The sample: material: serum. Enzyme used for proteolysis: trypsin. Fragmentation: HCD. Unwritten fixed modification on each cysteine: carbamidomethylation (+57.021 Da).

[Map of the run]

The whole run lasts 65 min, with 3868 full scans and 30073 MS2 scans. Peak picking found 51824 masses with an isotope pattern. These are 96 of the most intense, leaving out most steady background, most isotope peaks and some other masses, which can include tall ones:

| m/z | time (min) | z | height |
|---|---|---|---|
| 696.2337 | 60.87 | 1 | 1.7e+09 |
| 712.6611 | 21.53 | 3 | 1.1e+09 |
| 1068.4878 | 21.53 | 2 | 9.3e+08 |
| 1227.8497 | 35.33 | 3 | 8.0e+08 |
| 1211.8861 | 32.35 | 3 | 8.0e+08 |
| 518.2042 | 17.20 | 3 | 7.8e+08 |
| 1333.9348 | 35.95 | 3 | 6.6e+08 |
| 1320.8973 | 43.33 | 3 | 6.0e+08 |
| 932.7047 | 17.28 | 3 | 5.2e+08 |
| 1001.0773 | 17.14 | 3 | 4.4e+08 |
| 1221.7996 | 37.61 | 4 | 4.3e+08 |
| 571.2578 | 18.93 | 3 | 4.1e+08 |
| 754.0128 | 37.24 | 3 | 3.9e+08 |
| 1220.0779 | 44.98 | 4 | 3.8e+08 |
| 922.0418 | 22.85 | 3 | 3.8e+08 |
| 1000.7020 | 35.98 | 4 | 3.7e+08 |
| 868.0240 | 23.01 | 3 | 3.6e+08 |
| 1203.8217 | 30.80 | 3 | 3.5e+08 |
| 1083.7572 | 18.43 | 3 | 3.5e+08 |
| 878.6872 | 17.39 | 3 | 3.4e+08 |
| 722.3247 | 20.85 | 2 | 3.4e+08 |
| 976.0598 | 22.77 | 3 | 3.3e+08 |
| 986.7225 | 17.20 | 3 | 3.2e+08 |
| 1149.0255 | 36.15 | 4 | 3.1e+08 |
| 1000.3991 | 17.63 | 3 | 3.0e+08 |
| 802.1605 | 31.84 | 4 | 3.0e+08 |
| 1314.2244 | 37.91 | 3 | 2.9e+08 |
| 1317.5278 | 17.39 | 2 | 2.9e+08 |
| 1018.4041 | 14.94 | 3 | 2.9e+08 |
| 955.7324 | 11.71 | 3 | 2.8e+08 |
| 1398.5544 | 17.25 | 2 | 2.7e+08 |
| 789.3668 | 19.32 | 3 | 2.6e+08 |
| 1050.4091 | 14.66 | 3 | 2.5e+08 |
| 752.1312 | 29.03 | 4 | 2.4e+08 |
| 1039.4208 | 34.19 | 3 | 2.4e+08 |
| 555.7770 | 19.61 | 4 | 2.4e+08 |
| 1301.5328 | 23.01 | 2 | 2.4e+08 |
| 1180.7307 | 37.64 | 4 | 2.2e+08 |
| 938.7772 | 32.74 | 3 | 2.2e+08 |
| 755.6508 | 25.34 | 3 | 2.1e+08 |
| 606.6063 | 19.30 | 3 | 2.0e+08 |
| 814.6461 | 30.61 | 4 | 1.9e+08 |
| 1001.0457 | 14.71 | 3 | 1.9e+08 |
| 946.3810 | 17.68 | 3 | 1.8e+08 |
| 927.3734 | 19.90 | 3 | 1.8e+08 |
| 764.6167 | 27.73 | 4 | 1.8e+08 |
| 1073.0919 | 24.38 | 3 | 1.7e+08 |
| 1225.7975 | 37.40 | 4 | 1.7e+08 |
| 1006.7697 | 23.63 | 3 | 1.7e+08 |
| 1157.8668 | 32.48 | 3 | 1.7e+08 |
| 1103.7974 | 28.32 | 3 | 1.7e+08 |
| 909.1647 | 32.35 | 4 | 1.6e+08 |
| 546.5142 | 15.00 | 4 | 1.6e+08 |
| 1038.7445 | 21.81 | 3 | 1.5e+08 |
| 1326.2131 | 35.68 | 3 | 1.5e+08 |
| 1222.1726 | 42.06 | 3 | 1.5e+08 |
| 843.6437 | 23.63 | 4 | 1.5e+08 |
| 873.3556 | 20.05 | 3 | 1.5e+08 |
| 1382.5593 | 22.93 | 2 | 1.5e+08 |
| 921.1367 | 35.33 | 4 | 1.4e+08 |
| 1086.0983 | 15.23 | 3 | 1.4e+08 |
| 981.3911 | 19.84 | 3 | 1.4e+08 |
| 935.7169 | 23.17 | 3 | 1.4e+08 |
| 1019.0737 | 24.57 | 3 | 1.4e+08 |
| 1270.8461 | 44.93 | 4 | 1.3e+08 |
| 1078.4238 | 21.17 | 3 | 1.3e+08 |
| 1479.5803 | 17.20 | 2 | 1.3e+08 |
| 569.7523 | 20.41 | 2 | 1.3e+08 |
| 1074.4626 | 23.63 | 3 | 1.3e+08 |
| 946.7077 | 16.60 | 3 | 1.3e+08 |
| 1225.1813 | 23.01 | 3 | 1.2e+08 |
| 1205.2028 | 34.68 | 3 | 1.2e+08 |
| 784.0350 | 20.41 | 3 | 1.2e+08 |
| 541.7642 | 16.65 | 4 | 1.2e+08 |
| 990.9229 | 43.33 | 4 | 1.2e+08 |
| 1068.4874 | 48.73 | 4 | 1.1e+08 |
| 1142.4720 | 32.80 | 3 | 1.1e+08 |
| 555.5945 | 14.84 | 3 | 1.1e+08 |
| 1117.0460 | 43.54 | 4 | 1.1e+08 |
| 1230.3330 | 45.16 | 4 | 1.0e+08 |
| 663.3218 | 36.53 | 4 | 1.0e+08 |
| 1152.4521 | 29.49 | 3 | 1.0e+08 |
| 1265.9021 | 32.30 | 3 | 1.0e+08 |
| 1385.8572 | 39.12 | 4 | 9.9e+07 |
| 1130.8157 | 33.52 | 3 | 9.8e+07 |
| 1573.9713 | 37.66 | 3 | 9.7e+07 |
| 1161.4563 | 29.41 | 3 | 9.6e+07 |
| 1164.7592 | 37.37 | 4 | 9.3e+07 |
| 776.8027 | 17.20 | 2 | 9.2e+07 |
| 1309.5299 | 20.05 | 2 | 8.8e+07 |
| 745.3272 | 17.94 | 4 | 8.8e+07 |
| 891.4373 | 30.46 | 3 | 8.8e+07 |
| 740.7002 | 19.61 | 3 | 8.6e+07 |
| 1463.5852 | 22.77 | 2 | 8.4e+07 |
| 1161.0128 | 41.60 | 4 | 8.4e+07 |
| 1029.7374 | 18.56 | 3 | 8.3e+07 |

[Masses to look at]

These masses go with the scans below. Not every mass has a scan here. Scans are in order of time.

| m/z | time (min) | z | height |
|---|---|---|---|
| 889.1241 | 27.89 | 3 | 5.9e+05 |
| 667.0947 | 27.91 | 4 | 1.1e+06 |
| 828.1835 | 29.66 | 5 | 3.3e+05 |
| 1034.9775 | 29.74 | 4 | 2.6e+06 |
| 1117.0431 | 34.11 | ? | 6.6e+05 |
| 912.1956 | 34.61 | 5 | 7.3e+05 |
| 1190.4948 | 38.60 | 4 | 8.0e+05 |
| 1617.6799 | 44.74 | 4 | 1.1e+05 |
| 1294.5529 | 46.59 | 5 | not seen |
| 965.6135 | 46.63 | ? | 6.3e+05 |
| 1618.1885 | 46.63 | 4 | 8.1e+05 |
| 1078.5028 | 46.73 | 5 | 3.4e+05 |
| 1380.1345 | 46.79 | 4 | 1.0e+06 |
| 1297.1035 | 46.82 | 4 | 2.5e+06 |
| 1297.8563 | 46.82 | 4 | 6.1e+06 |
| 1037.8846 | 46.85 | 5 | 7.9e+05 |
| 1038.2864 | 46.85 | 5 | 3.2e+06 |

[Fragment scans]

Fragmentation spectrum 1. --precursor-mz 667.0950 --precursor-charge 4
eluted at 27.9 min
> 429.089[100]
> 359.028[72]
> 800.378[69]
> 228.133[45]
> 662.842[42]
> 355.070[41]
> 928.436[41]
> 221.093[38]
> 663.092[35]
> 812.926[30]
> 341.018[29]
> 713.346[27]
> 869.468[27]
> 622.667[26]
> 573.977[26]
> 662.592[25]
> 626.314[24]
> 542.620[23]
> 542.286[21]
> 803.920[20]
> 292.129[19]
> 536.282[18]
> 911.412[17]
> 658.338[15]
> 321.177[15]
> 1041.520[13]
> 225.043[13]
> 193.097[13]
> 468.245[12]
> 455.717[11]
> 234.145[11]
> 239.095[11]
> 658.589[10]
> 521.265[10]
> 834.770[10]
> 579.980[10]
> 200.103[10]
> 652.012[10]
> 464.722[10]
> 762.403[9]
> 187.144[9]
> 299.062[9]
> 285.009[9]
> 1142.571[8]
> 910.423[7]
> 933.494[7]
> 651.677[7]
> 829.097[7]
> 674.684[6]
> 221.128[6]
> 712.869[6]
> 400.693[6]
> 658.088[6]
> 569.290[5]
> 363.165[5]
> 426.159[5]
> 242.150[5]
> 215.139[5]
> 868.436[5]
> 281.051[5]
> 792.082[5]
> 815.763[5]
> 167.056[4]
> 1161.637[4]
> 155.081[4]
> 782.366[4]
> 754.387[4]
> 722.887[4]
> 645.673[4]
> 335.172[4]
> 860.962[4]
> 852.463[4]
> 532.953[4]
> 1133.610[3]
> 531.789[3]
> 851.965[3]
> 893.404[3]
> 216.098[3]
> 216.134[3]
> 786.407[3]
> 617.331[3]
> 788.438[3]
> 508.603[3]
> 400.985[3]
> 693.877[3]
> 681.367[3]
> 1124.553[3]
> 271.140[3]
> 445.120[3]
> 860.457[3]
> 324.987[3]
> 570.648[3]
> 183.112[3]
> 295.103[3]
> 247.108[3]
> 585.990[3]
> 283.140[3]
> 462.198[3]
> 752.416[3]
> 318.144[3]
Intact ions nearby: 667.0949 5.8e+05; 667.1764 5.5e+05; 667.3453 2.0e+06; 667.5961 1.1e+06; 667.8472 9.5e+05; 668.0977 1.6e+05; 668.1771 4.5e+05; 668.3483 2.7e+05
Matched peaks:
187.144  internal TI-CO
193.097  a2
200.103  internal AQ
215.139  internal TI
216.098  internal QS
216.134  y2-H2O
221.093  b2
228.133  internal QV
234.145  y2
242.150  internal IQ
271.140  internal AAQ
292.129  b3
321.177  y3
335.172  a4
363.165  b4
400.693  y8 2+
455.717  y9-H2O 2+
464.722  y9 2+
468.245  y4
508.603  b15 3+
521.265  y10 2+
542.286  b16 3+
542.620  b16 3+ iso1
569.290  y5
579.980  b17 3+
622.667  b18 3+
626.314  y6
651.677  b19 3+
652.012  y19 3+
662.592  p-H2O 4+
662.842  p-NH3 4+
663.092  p-NH3 4+ iso1
712.869  b14 2+
713.346  y7
762.403  b15 2+
782.366  y8-H2O
792.082  y23 3+
800.378  y8
803.920  b16-H2O 2+
812.926  b16 2+
815.763  y24 3+
834.770  y25 3+
860.457  b17-H2O 2+
860.962  b17-NH3 2+
868.436  b8
869.468  b17 2+
910.423  y9-H2O
911.412  y9-NH3
928.436  y9
933.494  b18 2+
1041.520  y10
1124.553  y11-H2O
1142.571  y11
Match: YGAATFTRTGKAAQVTIQSSGTFSSK - 99%

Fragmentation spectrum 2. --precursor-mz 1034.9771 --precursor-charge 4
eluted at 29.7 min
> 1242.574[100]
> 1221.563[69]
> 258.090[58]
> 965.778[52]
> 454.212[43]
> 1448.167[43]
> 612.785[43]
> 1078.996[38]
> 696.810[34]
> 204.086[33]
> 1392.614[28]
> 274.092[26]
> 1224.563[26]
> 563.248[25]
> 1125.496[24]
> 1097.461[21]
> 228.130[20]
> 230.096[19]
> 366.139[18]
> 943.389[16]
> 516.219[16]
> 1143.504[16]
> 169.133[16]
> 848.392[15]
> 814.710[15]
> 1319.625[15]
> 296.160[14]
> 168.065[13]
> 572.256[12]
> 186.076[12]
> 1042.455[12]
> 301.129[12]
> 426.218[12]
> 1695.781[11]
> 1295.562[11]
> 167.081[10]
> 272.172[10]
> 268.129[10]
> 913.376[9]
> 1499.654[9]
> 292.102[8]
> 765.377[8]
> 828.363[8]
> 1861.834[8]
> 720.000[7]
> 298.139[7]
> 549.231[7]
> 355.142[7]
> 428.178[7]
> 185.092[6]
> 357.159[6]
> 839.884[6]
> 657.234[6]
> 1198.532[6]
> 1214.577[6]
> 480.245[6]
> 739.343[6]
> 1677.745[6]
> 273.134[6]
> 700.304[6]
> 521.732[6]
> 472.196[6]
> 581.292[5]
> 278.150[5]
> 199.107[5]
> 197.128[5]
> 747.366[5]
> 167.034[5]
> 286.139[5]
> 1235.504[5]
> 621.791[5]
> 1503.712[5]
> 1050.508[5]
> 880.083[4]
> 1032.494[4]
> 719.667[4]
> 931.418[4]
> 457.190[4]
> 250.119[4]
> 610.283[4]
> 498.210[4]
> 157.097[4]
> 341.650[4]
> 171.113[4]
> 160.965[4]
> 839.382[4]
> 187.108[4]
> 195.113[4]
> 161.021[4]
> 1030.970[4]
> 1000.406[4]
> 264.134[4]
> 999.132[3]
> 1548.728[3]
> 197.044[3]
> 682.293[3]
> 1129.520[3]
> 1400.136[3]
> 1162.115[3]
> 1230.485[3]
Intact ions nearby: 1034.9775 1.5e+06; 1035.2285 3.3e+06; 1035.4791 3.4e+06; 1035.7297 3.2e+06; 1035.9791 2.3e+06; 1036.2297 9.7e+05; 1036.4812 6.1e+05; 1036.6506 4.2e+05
Matched peaks:
157.097  internal PS-CO
167.081  internal PS-H2O
169.133  internal VP-CO
171.113  internal TP-CO
185.092  internal PS
195.113  internal PP
197.128  internal VP
199.107  internal TP
230.096  internal PC-CO
258.090  internal PC
268.129  internal PST-H2O
272.172  y2
273.134  a2
278.150  internal TPP-H2O
286.139  internal PST
296.160  internal TPP
301.129  b2
341.650  b6-H2O 2+
355.142  internal PCP
357.159  internal VPC
428.178  internal PSQD
454.212  internal VPCP
457.190  y7 2+
472.196  b8 2+
480.245  internal PSTPP
498.210  b4-H2O
516.219  b4
521.732  b9 2+
549.231  y9 2+
563.248  b10-H2O 2+
572.256  b10 2+
581.292  internal PSTPPT
612.785  b11-H2O 2+
621.791  b11 2+
682.293  b6-H2O
696.810  y12 2+
700.304  b6
719.667  y20 3+
720.000  y20 3+ iso1
814.710  y23 3+
828.363  b7
839.382  y15 2+
839.884  b15-NH3 2+
848.392  b15 2+
880.083  y25 3+
913.376  y7
931.418  y17 2+
943.389  b8
965.778  y27 3+
1000.406  y8
1030.970  b19-NH3 2+
1042.455  b9
1078.996  y20 2+
1097.461  y9
1125.496  b10-H2O
1129.520  y21 2+
1143.504  b10
1214.577  a11
1221.563  y23 2+
1224.563  b11-H2O
1242.574  b11
1295.562  y11
1319.625  y25 2+
1392.614  y12
1448.167  y27 2+
1499.654  b13
1677.745  y15
1695.781  b15
1861.834  y17
Match: HYTNPSQDVTVPCPVPSTPPTPSPSTPPTPSPSCCHPR - 99%

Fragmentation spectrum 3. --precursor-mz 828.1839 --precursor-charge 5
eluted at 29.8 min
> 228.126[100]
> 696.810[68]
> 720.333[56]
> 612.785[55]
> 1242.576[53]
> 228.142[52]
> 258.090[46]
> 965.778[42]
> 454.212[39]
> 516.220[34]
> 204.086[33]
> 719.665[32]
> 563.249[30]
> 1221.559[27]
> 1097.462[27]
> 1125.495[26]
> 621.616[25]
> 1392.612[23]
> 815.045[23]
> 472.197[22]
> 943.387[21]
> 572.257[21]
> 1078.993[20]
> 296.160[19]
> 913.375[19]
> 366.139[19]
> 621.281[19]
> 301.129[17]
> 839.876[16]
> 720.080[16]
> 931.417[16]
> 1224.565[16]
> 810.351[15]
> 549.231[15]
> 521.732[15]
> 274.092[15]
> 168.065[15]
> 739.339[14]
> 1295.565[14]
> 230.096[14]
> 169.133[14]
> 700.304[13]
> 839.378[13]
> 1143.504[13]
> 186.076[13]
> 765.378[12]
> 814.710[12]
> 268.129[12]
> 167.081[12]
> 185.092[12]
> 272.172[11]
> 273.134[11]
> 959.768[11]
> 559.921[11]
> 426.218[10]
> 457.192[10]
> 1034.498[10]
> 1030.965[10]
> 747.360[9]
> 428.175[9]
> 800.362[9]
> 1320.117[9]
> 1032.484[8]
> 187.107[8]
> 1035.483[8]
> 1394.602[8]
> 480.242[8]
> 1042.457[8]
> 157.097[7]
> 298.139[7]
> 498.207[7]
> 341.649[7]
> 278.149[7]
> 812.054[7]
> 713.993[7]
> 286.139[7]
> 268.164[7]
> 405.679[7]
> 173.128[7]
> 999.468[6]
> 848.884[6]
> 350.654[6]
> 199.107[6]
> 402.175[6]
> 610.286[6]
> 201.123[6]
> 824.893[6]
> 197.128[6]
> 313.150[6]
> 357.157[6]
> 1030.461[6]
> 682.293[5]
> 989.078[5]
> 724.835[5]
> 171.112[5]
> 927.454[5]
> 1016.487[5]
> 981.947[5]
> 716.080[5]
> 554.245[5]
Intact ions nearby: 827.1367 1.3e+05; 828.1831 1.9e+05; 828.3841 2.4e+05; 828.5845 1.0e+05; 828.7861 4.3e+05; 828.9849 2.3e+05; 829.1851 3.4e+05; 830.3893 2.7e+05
Same neutral mass as scan 2, at another charge and at about the same time. Shared peaks include scan 2's y12 2+, y15 2+, y17 2+, y20 2+, y20 3+, y23 2+, y23 3+ and y27 3+.
Matched peaks:
157.097  internal PS-CO
167.081  internal PS-H2O
169.133  internal VP-CO
171.112  internal TP-CO
173.128  internal VT-CO
185.092  internal PS
197.128  internal VP
199.107  internal TP
201.123  internal VT
230.096  internal PC-CO
258.090  internal PC
268.129  internal PST-H2O
272.172  y2
273.134  a2
278.149  internal TPP-H2O
286.139  internal PST
296.160  internal TPP
301.129  b2
313.150  internal TNP
341.649  b6-H2O 2+
350.654  b6 2+
357.157  internal VPC
402.175  b3
405.679  b7-H2O 2+
428.175  internal PSQD
454.212  internal VPCP
457.192  y7 2+
472.197  b8 2+
480.242  internal PSTPP
498.207  b4-H2O
516.220  b4
521.732  b9 2+
549.231  y9 2+
559.921  y15 3+
563.249  b10-H2O 2+
572.257  b10 2+
612.785  b11-H2O 2+
621.281  y17 3+
621.616  y17 3+ iso1
682.293  b6-H2O
696.810  y12 2+
700.304  b6
719.665  y20 3+
810.351  b7-H2O
814.710  y23 3+
815.045  y23 3+ iso1
839.378  y15 2+
839.876  b15-NH3 2+
913.375  y7
931.417  y17 2+
943.387  b8
965.778  y27 3+
981.947  y18 2+
1030.461  y19 2+
1030.965  b19-NH3 2+
1032.484  y29 3+
1042.457  b9
1078.993  y20 2+
1097.462  y9
1125.495  b10-H2O
1143.504  b10
1221.559  y23 2+
1224.565  b11-H2O
1242.576  b11
1295.565  y11
1392.612  y12
Match: HYTNPSQDVTVPCPVPSTPPTPSPSTPPTPSPSCCHPR - 99%

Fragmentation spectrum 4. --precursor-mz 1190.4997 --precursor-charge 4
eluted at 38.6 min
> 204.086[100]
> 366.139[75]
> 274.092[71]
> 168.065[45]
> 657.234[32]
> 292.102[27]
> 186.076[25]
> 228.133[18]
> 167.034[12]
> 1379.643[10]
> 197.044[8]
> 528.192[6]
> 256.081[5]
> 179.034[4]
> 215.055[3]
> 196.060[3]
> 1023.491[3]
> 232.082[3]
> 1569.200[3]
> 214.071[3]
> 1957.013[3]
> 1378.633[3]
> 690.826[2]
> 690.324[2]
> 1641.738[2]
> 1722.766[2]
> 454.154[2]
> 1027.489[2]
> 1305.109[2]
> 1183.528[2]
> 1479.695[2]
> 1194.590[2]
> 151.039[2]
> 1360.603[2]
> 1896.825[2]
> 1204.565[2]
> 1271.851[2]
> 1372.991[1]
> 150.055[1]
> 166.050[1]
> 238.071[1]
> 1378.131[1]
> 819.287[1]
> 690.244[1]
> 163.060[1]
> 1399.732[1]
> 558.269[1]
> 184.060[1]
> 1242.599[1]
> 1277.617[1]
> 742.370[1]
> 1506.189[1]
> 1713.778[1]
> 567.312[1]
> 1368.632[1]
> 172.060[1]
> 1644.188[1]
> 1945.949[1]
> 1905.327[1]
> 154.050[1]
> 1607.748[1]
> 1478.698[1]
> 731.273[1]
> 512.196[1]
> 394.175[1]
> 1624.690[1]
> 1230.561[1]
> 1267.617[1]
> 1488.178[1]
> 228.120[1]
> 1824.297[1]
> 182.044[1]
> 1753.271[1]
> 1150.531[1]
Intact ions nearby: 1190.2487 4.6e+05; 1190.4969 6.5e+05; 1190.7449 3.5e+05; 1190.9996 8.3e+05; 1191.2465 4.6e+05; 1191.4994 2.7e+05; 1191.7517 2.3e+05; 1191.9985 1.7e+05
Matched peaks:
168.065  oxonium HexNAc-2H2O
186.076  oxonium HexNAc-H2O
204.086  oxonium HexNAc
274.092  oxonium NeuAc-H2O
292.102  oxonium NeuAc
366.139  oxonium HexHexNAc
394.175  y3
512.196  oxonium HexHexNAcFuc
528.192  oxonium Hex2HexNAc
567.312  internal PQLEV
657.234  oxonium HexHexNAcNeuAc
690.324  y12 2+
690.826  y12 2+ iso1
1023.491  y9
1027.489  b9
1183.528  y10
1305.109  Y1 2+
1378.131  Y1+Fuc 2+
1378.633  Y1+Fuc 2+ iso1
1379.643  y12
1478.698  y13
1479.695  y13 iso1
1607.748  y14
1945.949  y17
Match: N[Glycan:HexNAc4Hex5Fuc1NeuAc2]VSCPQLEVPVCPSGFQLSCK at M+2 - 90%

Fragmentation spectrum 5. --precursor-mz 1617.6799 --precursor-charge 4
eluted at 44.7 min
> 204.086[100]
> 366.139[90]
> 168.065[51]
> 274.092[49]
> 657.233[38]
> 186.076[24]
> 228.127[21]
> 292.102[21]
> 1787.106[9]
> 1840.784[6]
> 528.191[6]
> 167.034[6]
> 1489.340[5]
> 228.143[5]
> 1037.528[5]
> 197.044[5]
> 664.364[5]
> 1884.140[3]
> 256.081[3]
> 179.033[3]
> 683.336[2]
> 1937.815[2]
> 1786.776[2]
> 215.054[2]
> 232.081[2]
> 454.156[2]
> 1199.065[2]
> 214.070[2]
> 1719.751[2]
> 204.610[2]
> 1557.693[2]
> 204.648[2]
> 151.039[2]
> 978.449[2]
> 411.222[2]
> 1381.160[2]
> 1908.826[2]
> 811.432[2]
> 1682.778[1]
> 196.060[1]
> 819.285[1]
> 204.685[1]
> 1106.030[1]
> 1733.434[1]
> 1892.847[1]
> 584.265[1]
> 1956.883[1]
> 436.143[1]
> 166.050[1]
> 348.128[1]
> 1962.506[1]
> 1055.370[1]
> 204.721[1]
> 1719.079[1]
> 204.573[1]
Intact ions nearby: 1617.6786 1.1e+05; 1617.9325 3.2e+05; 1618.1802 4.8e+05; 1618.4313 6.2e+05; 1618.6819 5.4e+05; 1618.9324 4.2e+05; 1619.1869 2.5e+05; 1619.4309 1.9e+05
Matched peaks:
168.065  oxonium HexNAc-2H2O
186.076  oxonium HexNAc-H2O
204.086  oxonium HexNAc
274.092  oxonium NeuAc-H2O
292.102  oxonium NeuAc
366.139  oxonium HexHexNAc
411.222  y3
528.191  oxonium Hex2HexNAc
584.265  b7
657.233  oxonium HexHexNAcNeuAc
664.364  y6
683.336  b8
811.432  y7
978.449  y17 2+
1037.528  y9
1106.030  y20 2+
1199.065  y21 2+
1489.340  Y1 3+
1682.778  y15
1719.079  Y5 3+
Match: GDSGGPLVCM[Oxidation]DANN[Glycan:HexNAc4Hex5NeuAc2]VTYVWGVVSWGENCGKPEFPGVYTK - 90%

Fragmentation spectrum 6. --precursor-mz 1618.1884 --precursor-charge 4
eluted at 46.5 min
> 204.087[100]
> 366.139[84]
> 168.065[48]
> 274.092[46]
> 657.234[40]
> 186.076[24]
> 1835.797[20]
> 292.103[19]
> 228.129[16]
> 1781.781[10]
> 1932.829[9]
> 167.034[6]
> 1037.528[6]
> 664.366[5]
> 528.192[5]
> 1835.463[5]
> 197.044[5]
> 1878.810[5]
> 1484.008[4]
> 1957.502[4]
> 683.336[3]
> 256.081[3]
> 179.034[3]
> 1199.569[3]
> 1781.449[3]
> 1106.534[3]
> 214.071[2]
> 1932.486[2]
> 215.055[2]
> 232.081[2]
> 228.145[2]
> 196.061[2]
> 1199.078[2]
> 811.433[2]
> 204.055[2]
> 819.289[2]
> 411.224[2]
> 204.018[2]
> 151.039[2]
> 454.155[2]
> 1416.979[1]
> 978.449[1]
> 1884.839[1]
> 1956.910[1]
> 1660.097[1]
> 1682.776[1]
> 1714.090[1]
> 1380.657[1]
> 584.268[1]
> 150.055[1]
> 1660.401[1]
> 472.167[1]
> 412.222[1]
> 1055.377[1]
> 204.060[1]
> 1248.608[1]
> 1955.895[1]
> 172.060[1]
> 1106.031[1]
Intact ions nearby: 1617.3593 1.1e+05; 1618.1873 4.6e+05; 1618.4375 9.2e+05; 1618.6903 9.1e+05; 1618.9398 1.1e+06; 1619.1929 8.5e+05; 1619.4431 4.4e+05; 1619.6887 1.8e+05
Matched peaks: no assignments
Match: unidentified

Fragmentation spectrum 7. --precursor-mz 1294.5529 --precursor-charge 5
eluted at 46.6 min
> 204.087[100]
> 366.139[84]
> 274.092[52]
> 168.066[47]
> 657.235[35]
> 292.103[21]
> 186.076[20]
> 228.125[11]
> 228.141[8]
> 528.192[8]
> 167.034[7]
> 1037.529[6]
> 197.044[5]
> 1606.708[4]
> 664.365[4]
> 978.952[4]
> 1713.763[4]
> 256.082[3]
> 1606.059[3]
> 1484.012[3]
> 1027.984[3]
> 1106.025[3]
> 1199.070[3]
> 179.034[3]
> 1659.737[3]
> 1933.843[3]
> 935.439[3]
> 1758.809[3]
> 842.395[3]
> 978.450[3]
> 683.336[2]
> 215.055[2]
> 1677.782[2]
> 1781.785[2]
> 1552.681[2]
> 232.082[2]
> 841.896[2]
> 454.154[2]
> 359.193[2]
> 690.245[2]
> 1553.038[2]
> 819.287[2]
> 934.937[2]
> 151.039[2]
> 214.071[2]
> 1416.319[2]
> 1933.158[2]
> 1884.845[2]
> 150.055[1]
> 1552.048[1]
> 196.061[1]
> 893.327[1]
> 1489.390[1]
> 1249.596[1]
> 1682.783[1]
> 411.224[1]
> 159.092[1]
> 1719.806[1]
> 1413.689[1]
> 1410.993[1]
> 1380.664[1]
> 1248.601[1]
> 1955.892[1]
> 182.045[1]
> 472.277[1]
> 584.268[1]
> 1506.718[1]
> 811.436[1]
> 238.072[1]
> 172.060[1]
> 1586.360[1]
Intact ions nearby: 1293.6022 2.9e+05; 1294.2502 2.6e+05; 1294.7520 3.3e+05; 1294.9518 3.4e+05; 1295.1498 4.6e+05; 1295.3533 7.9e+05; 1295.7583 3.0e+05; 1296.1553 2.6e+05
Matched peaks:
159.092  imm(W)
168.066  oxonium HexNAc-2H2O
186.076  oxonium HexNAc-H2O
204.087  oxonium HexNAc
274.092  oxonium NeuAc-H2O
292.103  oxonium NeuAc
366.139  oxonium HexHexNAc
411.224  y3
528.192  oxonium Hex2HexNAc
584.268  b7
657.235  oxonium HexHexNAcNeuAc
664.365  y6
683.336  b8
811.436  y7
841.896  y15 2+
842.395  y15 2+ iso1
934.937  y16 2+
935.439  y16 2+ iso1
978.450  y17 2+
978.952  y17 2+ iso1
1027.984  y18 2+
1037.529  y9
1106.025  y20 2+
1199.070  y21 2+
1248.601  y22 2+
1380.664  y24 2+
1416.319  Y0 3+
1484.012  Y1 3+
1659.737  Y4 3+
1682.783  y15
1713.763  Y5 3+
1955.892  y17
Match: GDSGGPLVCMDANNVTYVWGVVSWGENCGKPEFPGVYTK plus an N-glycan near 2222 Da; its composition is open - 90%

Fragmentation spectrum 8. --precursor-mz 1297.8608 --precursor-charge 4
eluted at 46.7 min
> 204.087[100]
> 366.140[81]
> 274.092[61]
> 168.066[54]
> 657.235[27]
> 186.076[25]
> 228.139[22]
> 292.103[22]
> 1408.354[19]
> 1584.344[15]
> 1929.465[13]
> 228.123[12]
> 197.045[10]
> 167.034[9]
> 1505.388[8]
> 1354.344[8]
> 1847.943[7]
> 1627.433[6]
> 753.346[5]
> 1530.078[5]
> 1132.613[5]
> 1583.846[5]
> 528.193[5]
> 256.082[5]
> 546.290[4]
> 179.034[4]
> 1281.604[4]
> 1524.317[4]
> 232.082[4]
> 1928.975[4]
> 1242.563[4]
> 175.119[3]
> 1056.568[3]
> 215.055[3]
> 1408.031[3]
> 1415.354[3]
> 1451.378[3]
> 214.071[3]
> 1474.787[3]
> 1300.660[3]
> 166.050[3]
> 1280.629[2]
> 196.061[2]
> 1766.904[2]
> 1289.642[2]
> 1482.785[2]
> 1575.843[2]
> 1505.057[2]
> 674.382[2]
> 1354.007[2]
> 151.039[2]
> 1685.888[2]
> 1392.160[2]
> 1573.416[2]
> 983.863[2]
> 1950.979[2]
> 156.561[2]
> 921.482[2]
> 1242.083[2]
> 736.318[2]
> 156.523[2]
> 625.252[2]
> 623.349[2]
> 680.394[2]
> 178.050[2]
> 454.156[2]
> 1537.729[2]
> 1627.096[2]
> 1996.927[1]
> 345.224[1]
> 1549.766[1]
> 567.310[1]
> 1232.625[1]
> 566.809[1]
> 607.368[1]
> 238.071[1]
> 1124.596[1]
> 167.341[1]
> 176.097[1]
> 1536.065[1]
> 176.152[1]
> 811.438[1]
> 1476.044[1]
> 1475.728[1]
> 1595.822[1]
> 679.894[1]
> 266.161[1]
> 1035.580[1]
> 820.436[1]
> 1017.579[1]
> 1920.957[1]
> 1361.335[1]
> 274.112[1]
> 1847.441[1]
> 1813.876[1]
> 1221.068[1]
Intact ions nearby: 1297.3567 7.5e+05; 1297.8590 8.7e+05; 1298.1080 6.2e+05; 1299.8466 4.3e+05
Matched peaks:
168.066  oxonium HexNAc-2H2O
175.119  y1
186.076  oxonium HexNAc-H2O
204.087  oxonium HexNAc
345.224  y3
366.140  oxonium HexHexNAc
528.193  oxonium Hex2HexNAc
566.809  b10 2+
567.310  b10 2+ iso1
607.368  b5
623.349  b11 2+
679.894  b12 2+
680.394  b12 2+ iso1
820.436  y7
921.482  y8
1017.579  b9
1132.613  b10
1475.728  y14-NH3
1583.846  Y1 2+
1584.344  Y1 2+ iso1
1847.441  Y4 2+
Match: LSLHRPALEDLLLGSEANLTCTLTGLR plus an N-glycan near 2223 Da; its composition is open, taking the precursor as the M+2 isotope peak - 90%

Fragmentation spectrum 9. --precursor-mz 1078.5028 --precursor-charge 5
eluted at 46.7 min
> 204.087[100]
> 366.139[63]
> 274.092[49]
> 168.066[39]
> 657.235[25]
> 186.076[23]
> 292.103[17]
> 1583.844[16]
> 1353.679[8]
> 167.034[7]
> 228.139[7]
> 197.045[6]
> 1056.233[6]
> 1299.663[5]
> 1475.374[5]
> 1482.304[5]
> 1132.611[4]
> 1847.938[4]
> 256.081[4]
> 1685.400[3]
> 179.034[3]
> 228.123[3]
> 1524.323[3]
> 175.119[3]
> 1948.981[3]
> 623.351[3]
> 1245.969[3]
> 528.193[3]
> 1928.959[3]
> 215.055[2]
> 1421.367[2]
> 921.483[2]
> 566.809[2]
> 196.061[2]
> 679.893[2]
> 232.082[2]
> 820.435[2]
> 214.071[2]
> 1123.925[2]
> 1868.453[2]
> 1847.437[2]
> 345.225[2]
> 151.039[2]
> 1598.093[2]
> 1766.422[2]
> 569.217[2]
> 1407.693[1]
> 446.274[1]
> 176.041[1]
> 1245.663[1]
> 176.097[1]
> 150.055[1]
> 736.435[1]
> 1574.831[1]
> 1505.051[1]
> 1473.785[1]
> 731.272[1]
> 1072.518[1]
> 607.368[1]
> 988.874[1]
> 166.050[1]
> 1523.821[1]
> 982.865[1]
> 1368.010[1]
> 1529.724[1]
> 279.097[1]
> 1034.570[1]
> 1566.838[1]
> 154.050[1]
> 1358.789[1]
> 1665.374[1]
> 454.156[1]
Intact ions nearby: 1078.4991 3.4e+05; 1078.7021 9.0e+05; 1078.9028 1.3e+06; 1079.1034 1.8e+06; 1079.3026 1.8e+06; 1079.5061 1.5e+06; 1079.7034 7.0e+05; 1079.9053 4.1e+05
Matched peaks:
168.066  oxonium HexNAc-2H2O
175.119  y1
186.076  oxonium HexNAc-H2O
204.087  oxonium HexNAc
274.092  oxonium NeuAc-H2O
292.103  oxonium NeuAc
345.225  y3
366.139  oxonium HexHexNAc
446.274  y4
528.193  oxonium Hex2HexNAc
566.809  b10 2+
607.368  b5
623.351  b11 2+
657.235  oxonium HexHexNAcNeuAc
679.893  b12 2+
736.435  b13 2+
820.435  y7
921.483  y8
1034.570  y9
1056.233  Y1 3+
1123.925  Y2 3+
1132.611  b10
1358.789  b12
1482.304  Y0 2+
1583.844  Y1 2+
1766.422  Y3 2+
1847.437  Y4 2+
1847.938  Y4 2+ iso1
Match: LSLHRPALEDLLLGSEANLTCTLTGLR plus an N-glycan near 2425 Da; its composition is open - 90%

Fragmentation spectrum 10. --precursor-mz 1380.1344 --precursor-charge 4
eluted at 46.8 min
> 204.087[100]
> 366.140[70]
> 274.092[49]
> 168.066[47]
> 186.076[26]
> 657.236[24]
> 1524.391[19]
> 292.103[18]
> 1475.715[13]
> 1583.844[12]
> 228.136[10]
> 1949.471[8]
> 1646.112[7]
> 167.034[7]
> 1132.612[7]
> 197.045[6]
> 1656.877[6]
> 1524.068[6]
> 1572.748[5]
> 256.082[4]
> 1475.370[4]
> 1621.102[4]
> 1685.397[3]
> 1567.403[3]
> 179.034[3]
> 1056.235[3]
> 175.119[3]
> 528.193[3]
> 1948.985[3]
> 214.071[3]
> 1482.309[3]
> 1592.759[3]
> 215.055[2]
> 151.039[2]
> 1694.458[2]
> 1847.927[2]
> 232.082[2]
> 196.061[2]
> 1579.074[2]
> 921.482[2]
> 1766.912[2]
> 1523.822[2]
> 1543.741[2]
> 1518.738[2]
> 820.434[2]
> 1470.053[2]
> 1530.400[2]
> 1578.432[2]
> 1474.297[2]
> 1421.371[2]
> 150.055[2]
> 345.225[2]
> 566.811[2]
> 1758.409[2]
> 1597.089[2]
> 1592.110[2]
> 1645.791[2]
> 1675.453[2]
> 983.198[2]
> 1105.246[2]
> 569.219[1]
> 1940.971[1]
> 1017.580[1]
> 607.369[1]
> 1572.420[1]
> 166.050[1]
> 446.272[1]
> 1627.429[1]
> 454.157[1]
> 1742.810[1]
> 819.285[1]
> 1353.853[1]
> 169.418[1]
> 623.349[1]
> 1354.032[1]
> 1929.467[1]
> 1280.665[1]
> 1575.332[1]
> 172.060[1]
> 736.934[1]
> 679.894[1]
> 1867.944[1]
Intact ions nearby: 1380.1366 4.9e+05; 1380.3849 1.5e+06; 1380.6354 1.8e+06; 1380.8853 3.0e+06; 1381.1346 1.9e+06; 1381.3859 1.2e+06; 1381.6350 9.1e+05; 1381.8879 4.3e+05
Matched peaks:
168.066  oxonium HexNAc-2H2O
175.119  y1
186.076  oxonium HexNAc-H2O
204.087  oxonium HexNAc
228.136  internal NL
274.092  oxonium NeuAc-H2O
292.103  oxonium NeuAc
345.225  y3
366.140  oxonium HexHexNAc
446.272  y4
528.193  oxonium Hex2HexNAc
566.811  b10 2+
607.369  b5
623.349  b11 2+
657.236  oxonium HexHexNAcNeuAc
679.894  b12 2+
820.434  y7
921.482  y8
1017.580  b9
1056.235  Y1 3+
1132.612  b10
1475.715  y14-NH3
1482.309  Y0 2+
1583.844  Y1 2+
1656.877  Y1+Fuc 2+
1685.397  Y2 2+
1758.409  Y2+Fuc 2+
Match: LSLHRPALEDLLLGSEAN[Glycan:HexNAc5Hex5Fuc1NeuAc2]LTCTLTGLR - 90%

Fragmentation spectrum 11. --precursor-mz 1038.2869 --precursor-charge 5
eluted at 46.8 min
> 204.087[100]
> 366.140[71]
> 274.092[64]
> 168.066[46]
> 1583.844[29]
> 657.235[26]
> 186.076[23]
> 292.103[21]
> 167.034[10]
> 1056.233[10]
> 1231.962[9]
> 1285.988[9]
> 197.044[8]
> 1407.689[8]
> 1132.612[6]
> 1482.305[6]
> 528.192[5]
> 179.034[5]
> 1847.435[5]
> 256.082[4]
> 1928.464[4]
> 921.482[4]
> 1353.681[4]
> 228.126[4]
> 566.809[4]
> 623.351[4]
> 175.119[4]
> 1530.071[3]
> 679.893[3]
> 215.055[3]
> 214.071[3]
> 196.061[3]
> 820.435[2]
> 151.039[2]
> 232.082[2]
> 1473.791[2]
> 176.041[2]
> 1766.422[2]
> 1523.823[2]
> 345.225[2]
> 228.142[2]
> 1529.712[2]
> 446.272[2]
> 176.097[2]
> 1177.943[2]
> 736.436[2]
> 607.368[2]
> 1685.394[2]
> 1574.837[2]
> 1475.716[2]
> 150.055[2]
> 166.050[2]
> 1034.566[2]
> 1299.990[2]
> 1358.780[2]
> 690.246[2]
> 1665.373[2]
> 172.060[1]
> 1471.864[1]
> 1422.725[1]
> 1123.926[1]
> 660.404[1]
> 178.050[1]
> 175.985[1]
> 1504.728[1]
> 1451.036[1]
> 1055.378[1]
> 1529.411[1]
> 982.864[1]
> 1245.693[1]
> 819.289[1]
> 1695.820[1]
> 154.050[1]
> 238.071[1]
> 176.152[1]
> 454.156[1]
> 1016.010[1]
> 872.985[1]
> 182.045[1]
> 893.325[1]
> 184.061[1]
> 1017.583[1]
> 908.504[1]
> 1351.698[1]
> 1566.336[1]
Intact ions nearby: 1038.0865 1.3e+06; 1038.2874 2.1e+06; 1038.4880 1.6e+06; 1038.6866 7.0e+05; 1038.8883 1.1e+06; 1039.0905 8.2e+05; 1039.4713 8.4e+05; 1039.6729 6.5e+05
Matched peaks:
168.066  oxonium HexNAc-2H2O
175.119  y1
186.076  oxonium HexNAc-H2O
204.087  oxonium HexNAc
345.225  y3
366.140  oxonium HexHexNAc
446.272  y4
528.192  oxonium Hex2HexNAc
566.809  b10 2+
607.368  b5
623.351  b11 2+
660.404  y6
679.893  b12 2+
736.436  b13 2+
820.435  y7
872.985  b16 2+
908.504  b17 2+
921.482  y8
1017.583  b9
1034.566  y9
1056.233  Y1 3+
1123.926  Y2 3+
1132.612  b10
1177.943  Y3 3+
1231.962  Y4 3+
1245.693  b11
1285.988  Y5 3+
1358.780  b12
1471.864  b13
1475.716  y14-NH3
1482.305  Y0 2+
1583.844  Y1 2+
1685.394  Y2 2+
1766.422  Y3 2+
1847.435  Y4 2+
1928.464  Y5 2+
Match: LSLHRPALEDLLLGSEANLTCTLTGLR, glycosylated (about 2223 Da of glycan, composition uncertain), taking the precursor as the M+1 isotope peak - 90%

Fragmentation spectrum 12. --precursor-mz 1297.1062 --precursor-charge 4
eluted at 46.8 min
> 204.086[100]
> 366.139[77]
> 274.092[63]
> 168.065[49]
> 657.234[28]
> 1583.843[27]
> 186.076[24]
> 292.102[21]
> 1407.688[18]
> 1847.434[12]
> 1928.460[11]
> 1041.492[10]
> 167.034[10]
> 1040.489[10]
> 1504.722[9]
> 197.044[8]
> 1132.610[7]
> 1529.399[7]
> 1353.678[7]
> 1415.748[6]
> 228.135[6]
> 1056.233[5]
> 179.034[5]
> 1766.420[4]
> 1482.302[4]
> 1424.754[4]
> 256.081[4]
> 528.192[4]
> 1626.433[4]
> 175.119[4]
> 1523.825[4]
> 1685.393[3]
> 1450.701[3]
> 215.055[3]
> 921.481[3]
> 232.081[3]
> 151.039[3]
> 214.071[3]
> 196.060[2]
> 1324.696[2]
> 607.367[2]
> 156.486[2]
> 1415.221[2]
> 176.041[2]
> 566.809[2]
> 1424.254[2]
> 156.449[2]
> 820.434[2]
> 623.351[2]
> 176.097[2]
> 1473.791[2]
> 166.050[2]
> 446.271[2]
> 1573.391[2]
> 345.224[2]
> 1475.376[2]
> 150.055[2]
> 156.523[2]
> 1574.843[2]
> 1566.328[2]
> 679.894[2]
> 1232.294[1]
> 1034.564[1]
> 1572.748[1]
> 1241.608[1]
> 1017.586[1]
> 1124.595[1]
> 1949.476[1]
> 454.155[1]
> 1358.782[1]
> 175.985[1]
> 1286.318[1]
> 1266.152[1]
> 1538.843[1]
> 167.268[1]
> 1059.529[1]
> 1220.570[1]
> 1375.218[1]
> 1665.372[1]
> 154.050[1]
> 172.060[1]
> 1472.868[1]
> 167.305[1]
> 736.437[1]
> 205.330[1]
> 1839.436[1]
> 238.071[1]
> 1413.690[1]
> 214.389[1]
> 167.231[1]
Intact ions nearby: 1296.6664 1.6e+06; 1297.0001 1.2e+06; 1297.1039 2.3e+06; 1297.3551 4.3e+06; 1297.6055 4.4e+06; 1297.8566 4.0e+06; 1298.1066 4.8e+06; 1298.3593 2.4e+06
Matched peaks:
168.065  oxonium HexNAc-2H2O
175.119  y1
186.076  oxonium HexNAc-H2O
204.086  oxonium HexNAc
228.135  internal NL
274.092  oxonium NeuAc-H2O
292.102  oxonium NeuAc
345.224  y3
366.139  oxonium HexHexNAc
446.271  y4
528.192  oxonium Hex2HexNAc
566.809  b10 2+
607.367  b5
623.351  b11 2+
657.234  oxonium HexHexNAcNeuAc
679.894  b12 2+
736.437  b13 2+
820.434  y7
921.481  y8
1017.586  b9
1034.564  y9
1056.233  Y1 3+
1132.610  b10
1358.782  b12
1482.302  Y0 2+
1583.843  Y1 2+
1685.393  Y2 2+
1766.420  Y3 2+
1847.434  Y4 2+
1928.460  Y5 2+
Match: LSLHRPALEDLLLGSEANLTCTLTGLR, glycosylated (about 2222 Da of glycan, composition uncertain) - 90%

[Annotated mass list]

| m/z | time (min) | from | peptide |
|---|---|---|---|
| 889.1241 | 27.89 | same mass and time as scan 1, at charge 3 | YGAATFTRTGKAAQVTIQSSGTFSSK |
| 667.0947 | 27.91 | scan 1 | YGAATFTRTGKAAQVTIQSSGTFSSK |
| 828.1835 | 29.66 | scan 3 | HYTNPSQDVTVPCPVPSTPPTPSPSTPPTPSPSCCHPR |
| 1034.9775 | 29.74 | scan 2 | HYTNPSQDVTVPCPVPSTPPTPSPSTPPTPSPSCCHPR |
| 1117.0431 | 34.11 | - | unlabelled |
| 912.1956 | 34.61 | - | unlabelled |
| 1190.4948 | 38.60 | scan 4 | N[Glycan:HexNAc4Hex5Fuc1NeuAc2]VSCPQLEVPVCPSGFQLSCK at M+2 |
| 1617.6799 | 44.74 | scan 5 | GDSGGPLVCM[Oxidation]DANN[Glycan:HexNAc4Hex5NeuAc2]VTYVWGVVSWGENCGKPEFPGVYTK |
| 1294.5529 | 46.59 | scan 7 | GDSGGPLVCMDANNVTYVWGVVSWGENCGKPEFPGVYTK with an N-glycan of about 2222 Da, composition not settled |
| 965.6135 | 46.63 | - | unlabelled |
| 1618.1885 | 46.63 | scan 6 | unlabelled |
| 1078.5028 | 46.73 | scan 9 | LSLHRPALEDLLLGSEANLTCTLTGLR with an N-glycan of about 2425 Da, composition not settled |
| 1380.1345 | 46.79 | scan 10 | LSLHRPALEDLLLGSEAN[Glycan:HexNAc5Hex5Fuc1NeuAc2]LTCTLTGLR |
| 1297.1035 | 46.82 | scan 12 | LSLHRPALEDLLLGSEANLTCTLTGLR plus an N-glycan near 2222 Da; its composition is open |
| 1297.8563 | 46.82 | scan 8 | LSLHRPALEDLLLGSEANLTCTLTGLR, glycosylated (about 2223 Da of glycan, composition uncertain), taking the precursor as the M+2 isotope peak |
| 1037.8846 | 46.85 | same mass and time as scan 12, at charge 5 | LSLHRPALEDLLLGSEANLTCTLTGLR carrying about 2222 Da of N-glycan of unsettled composition |
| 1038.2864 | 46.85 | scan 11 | LSLHRPALEDLLLGSEANLTCTLTGLR plus an N-glycan near 2223 Da; its composition is open, taking the precursor as the M+1 isotope peak |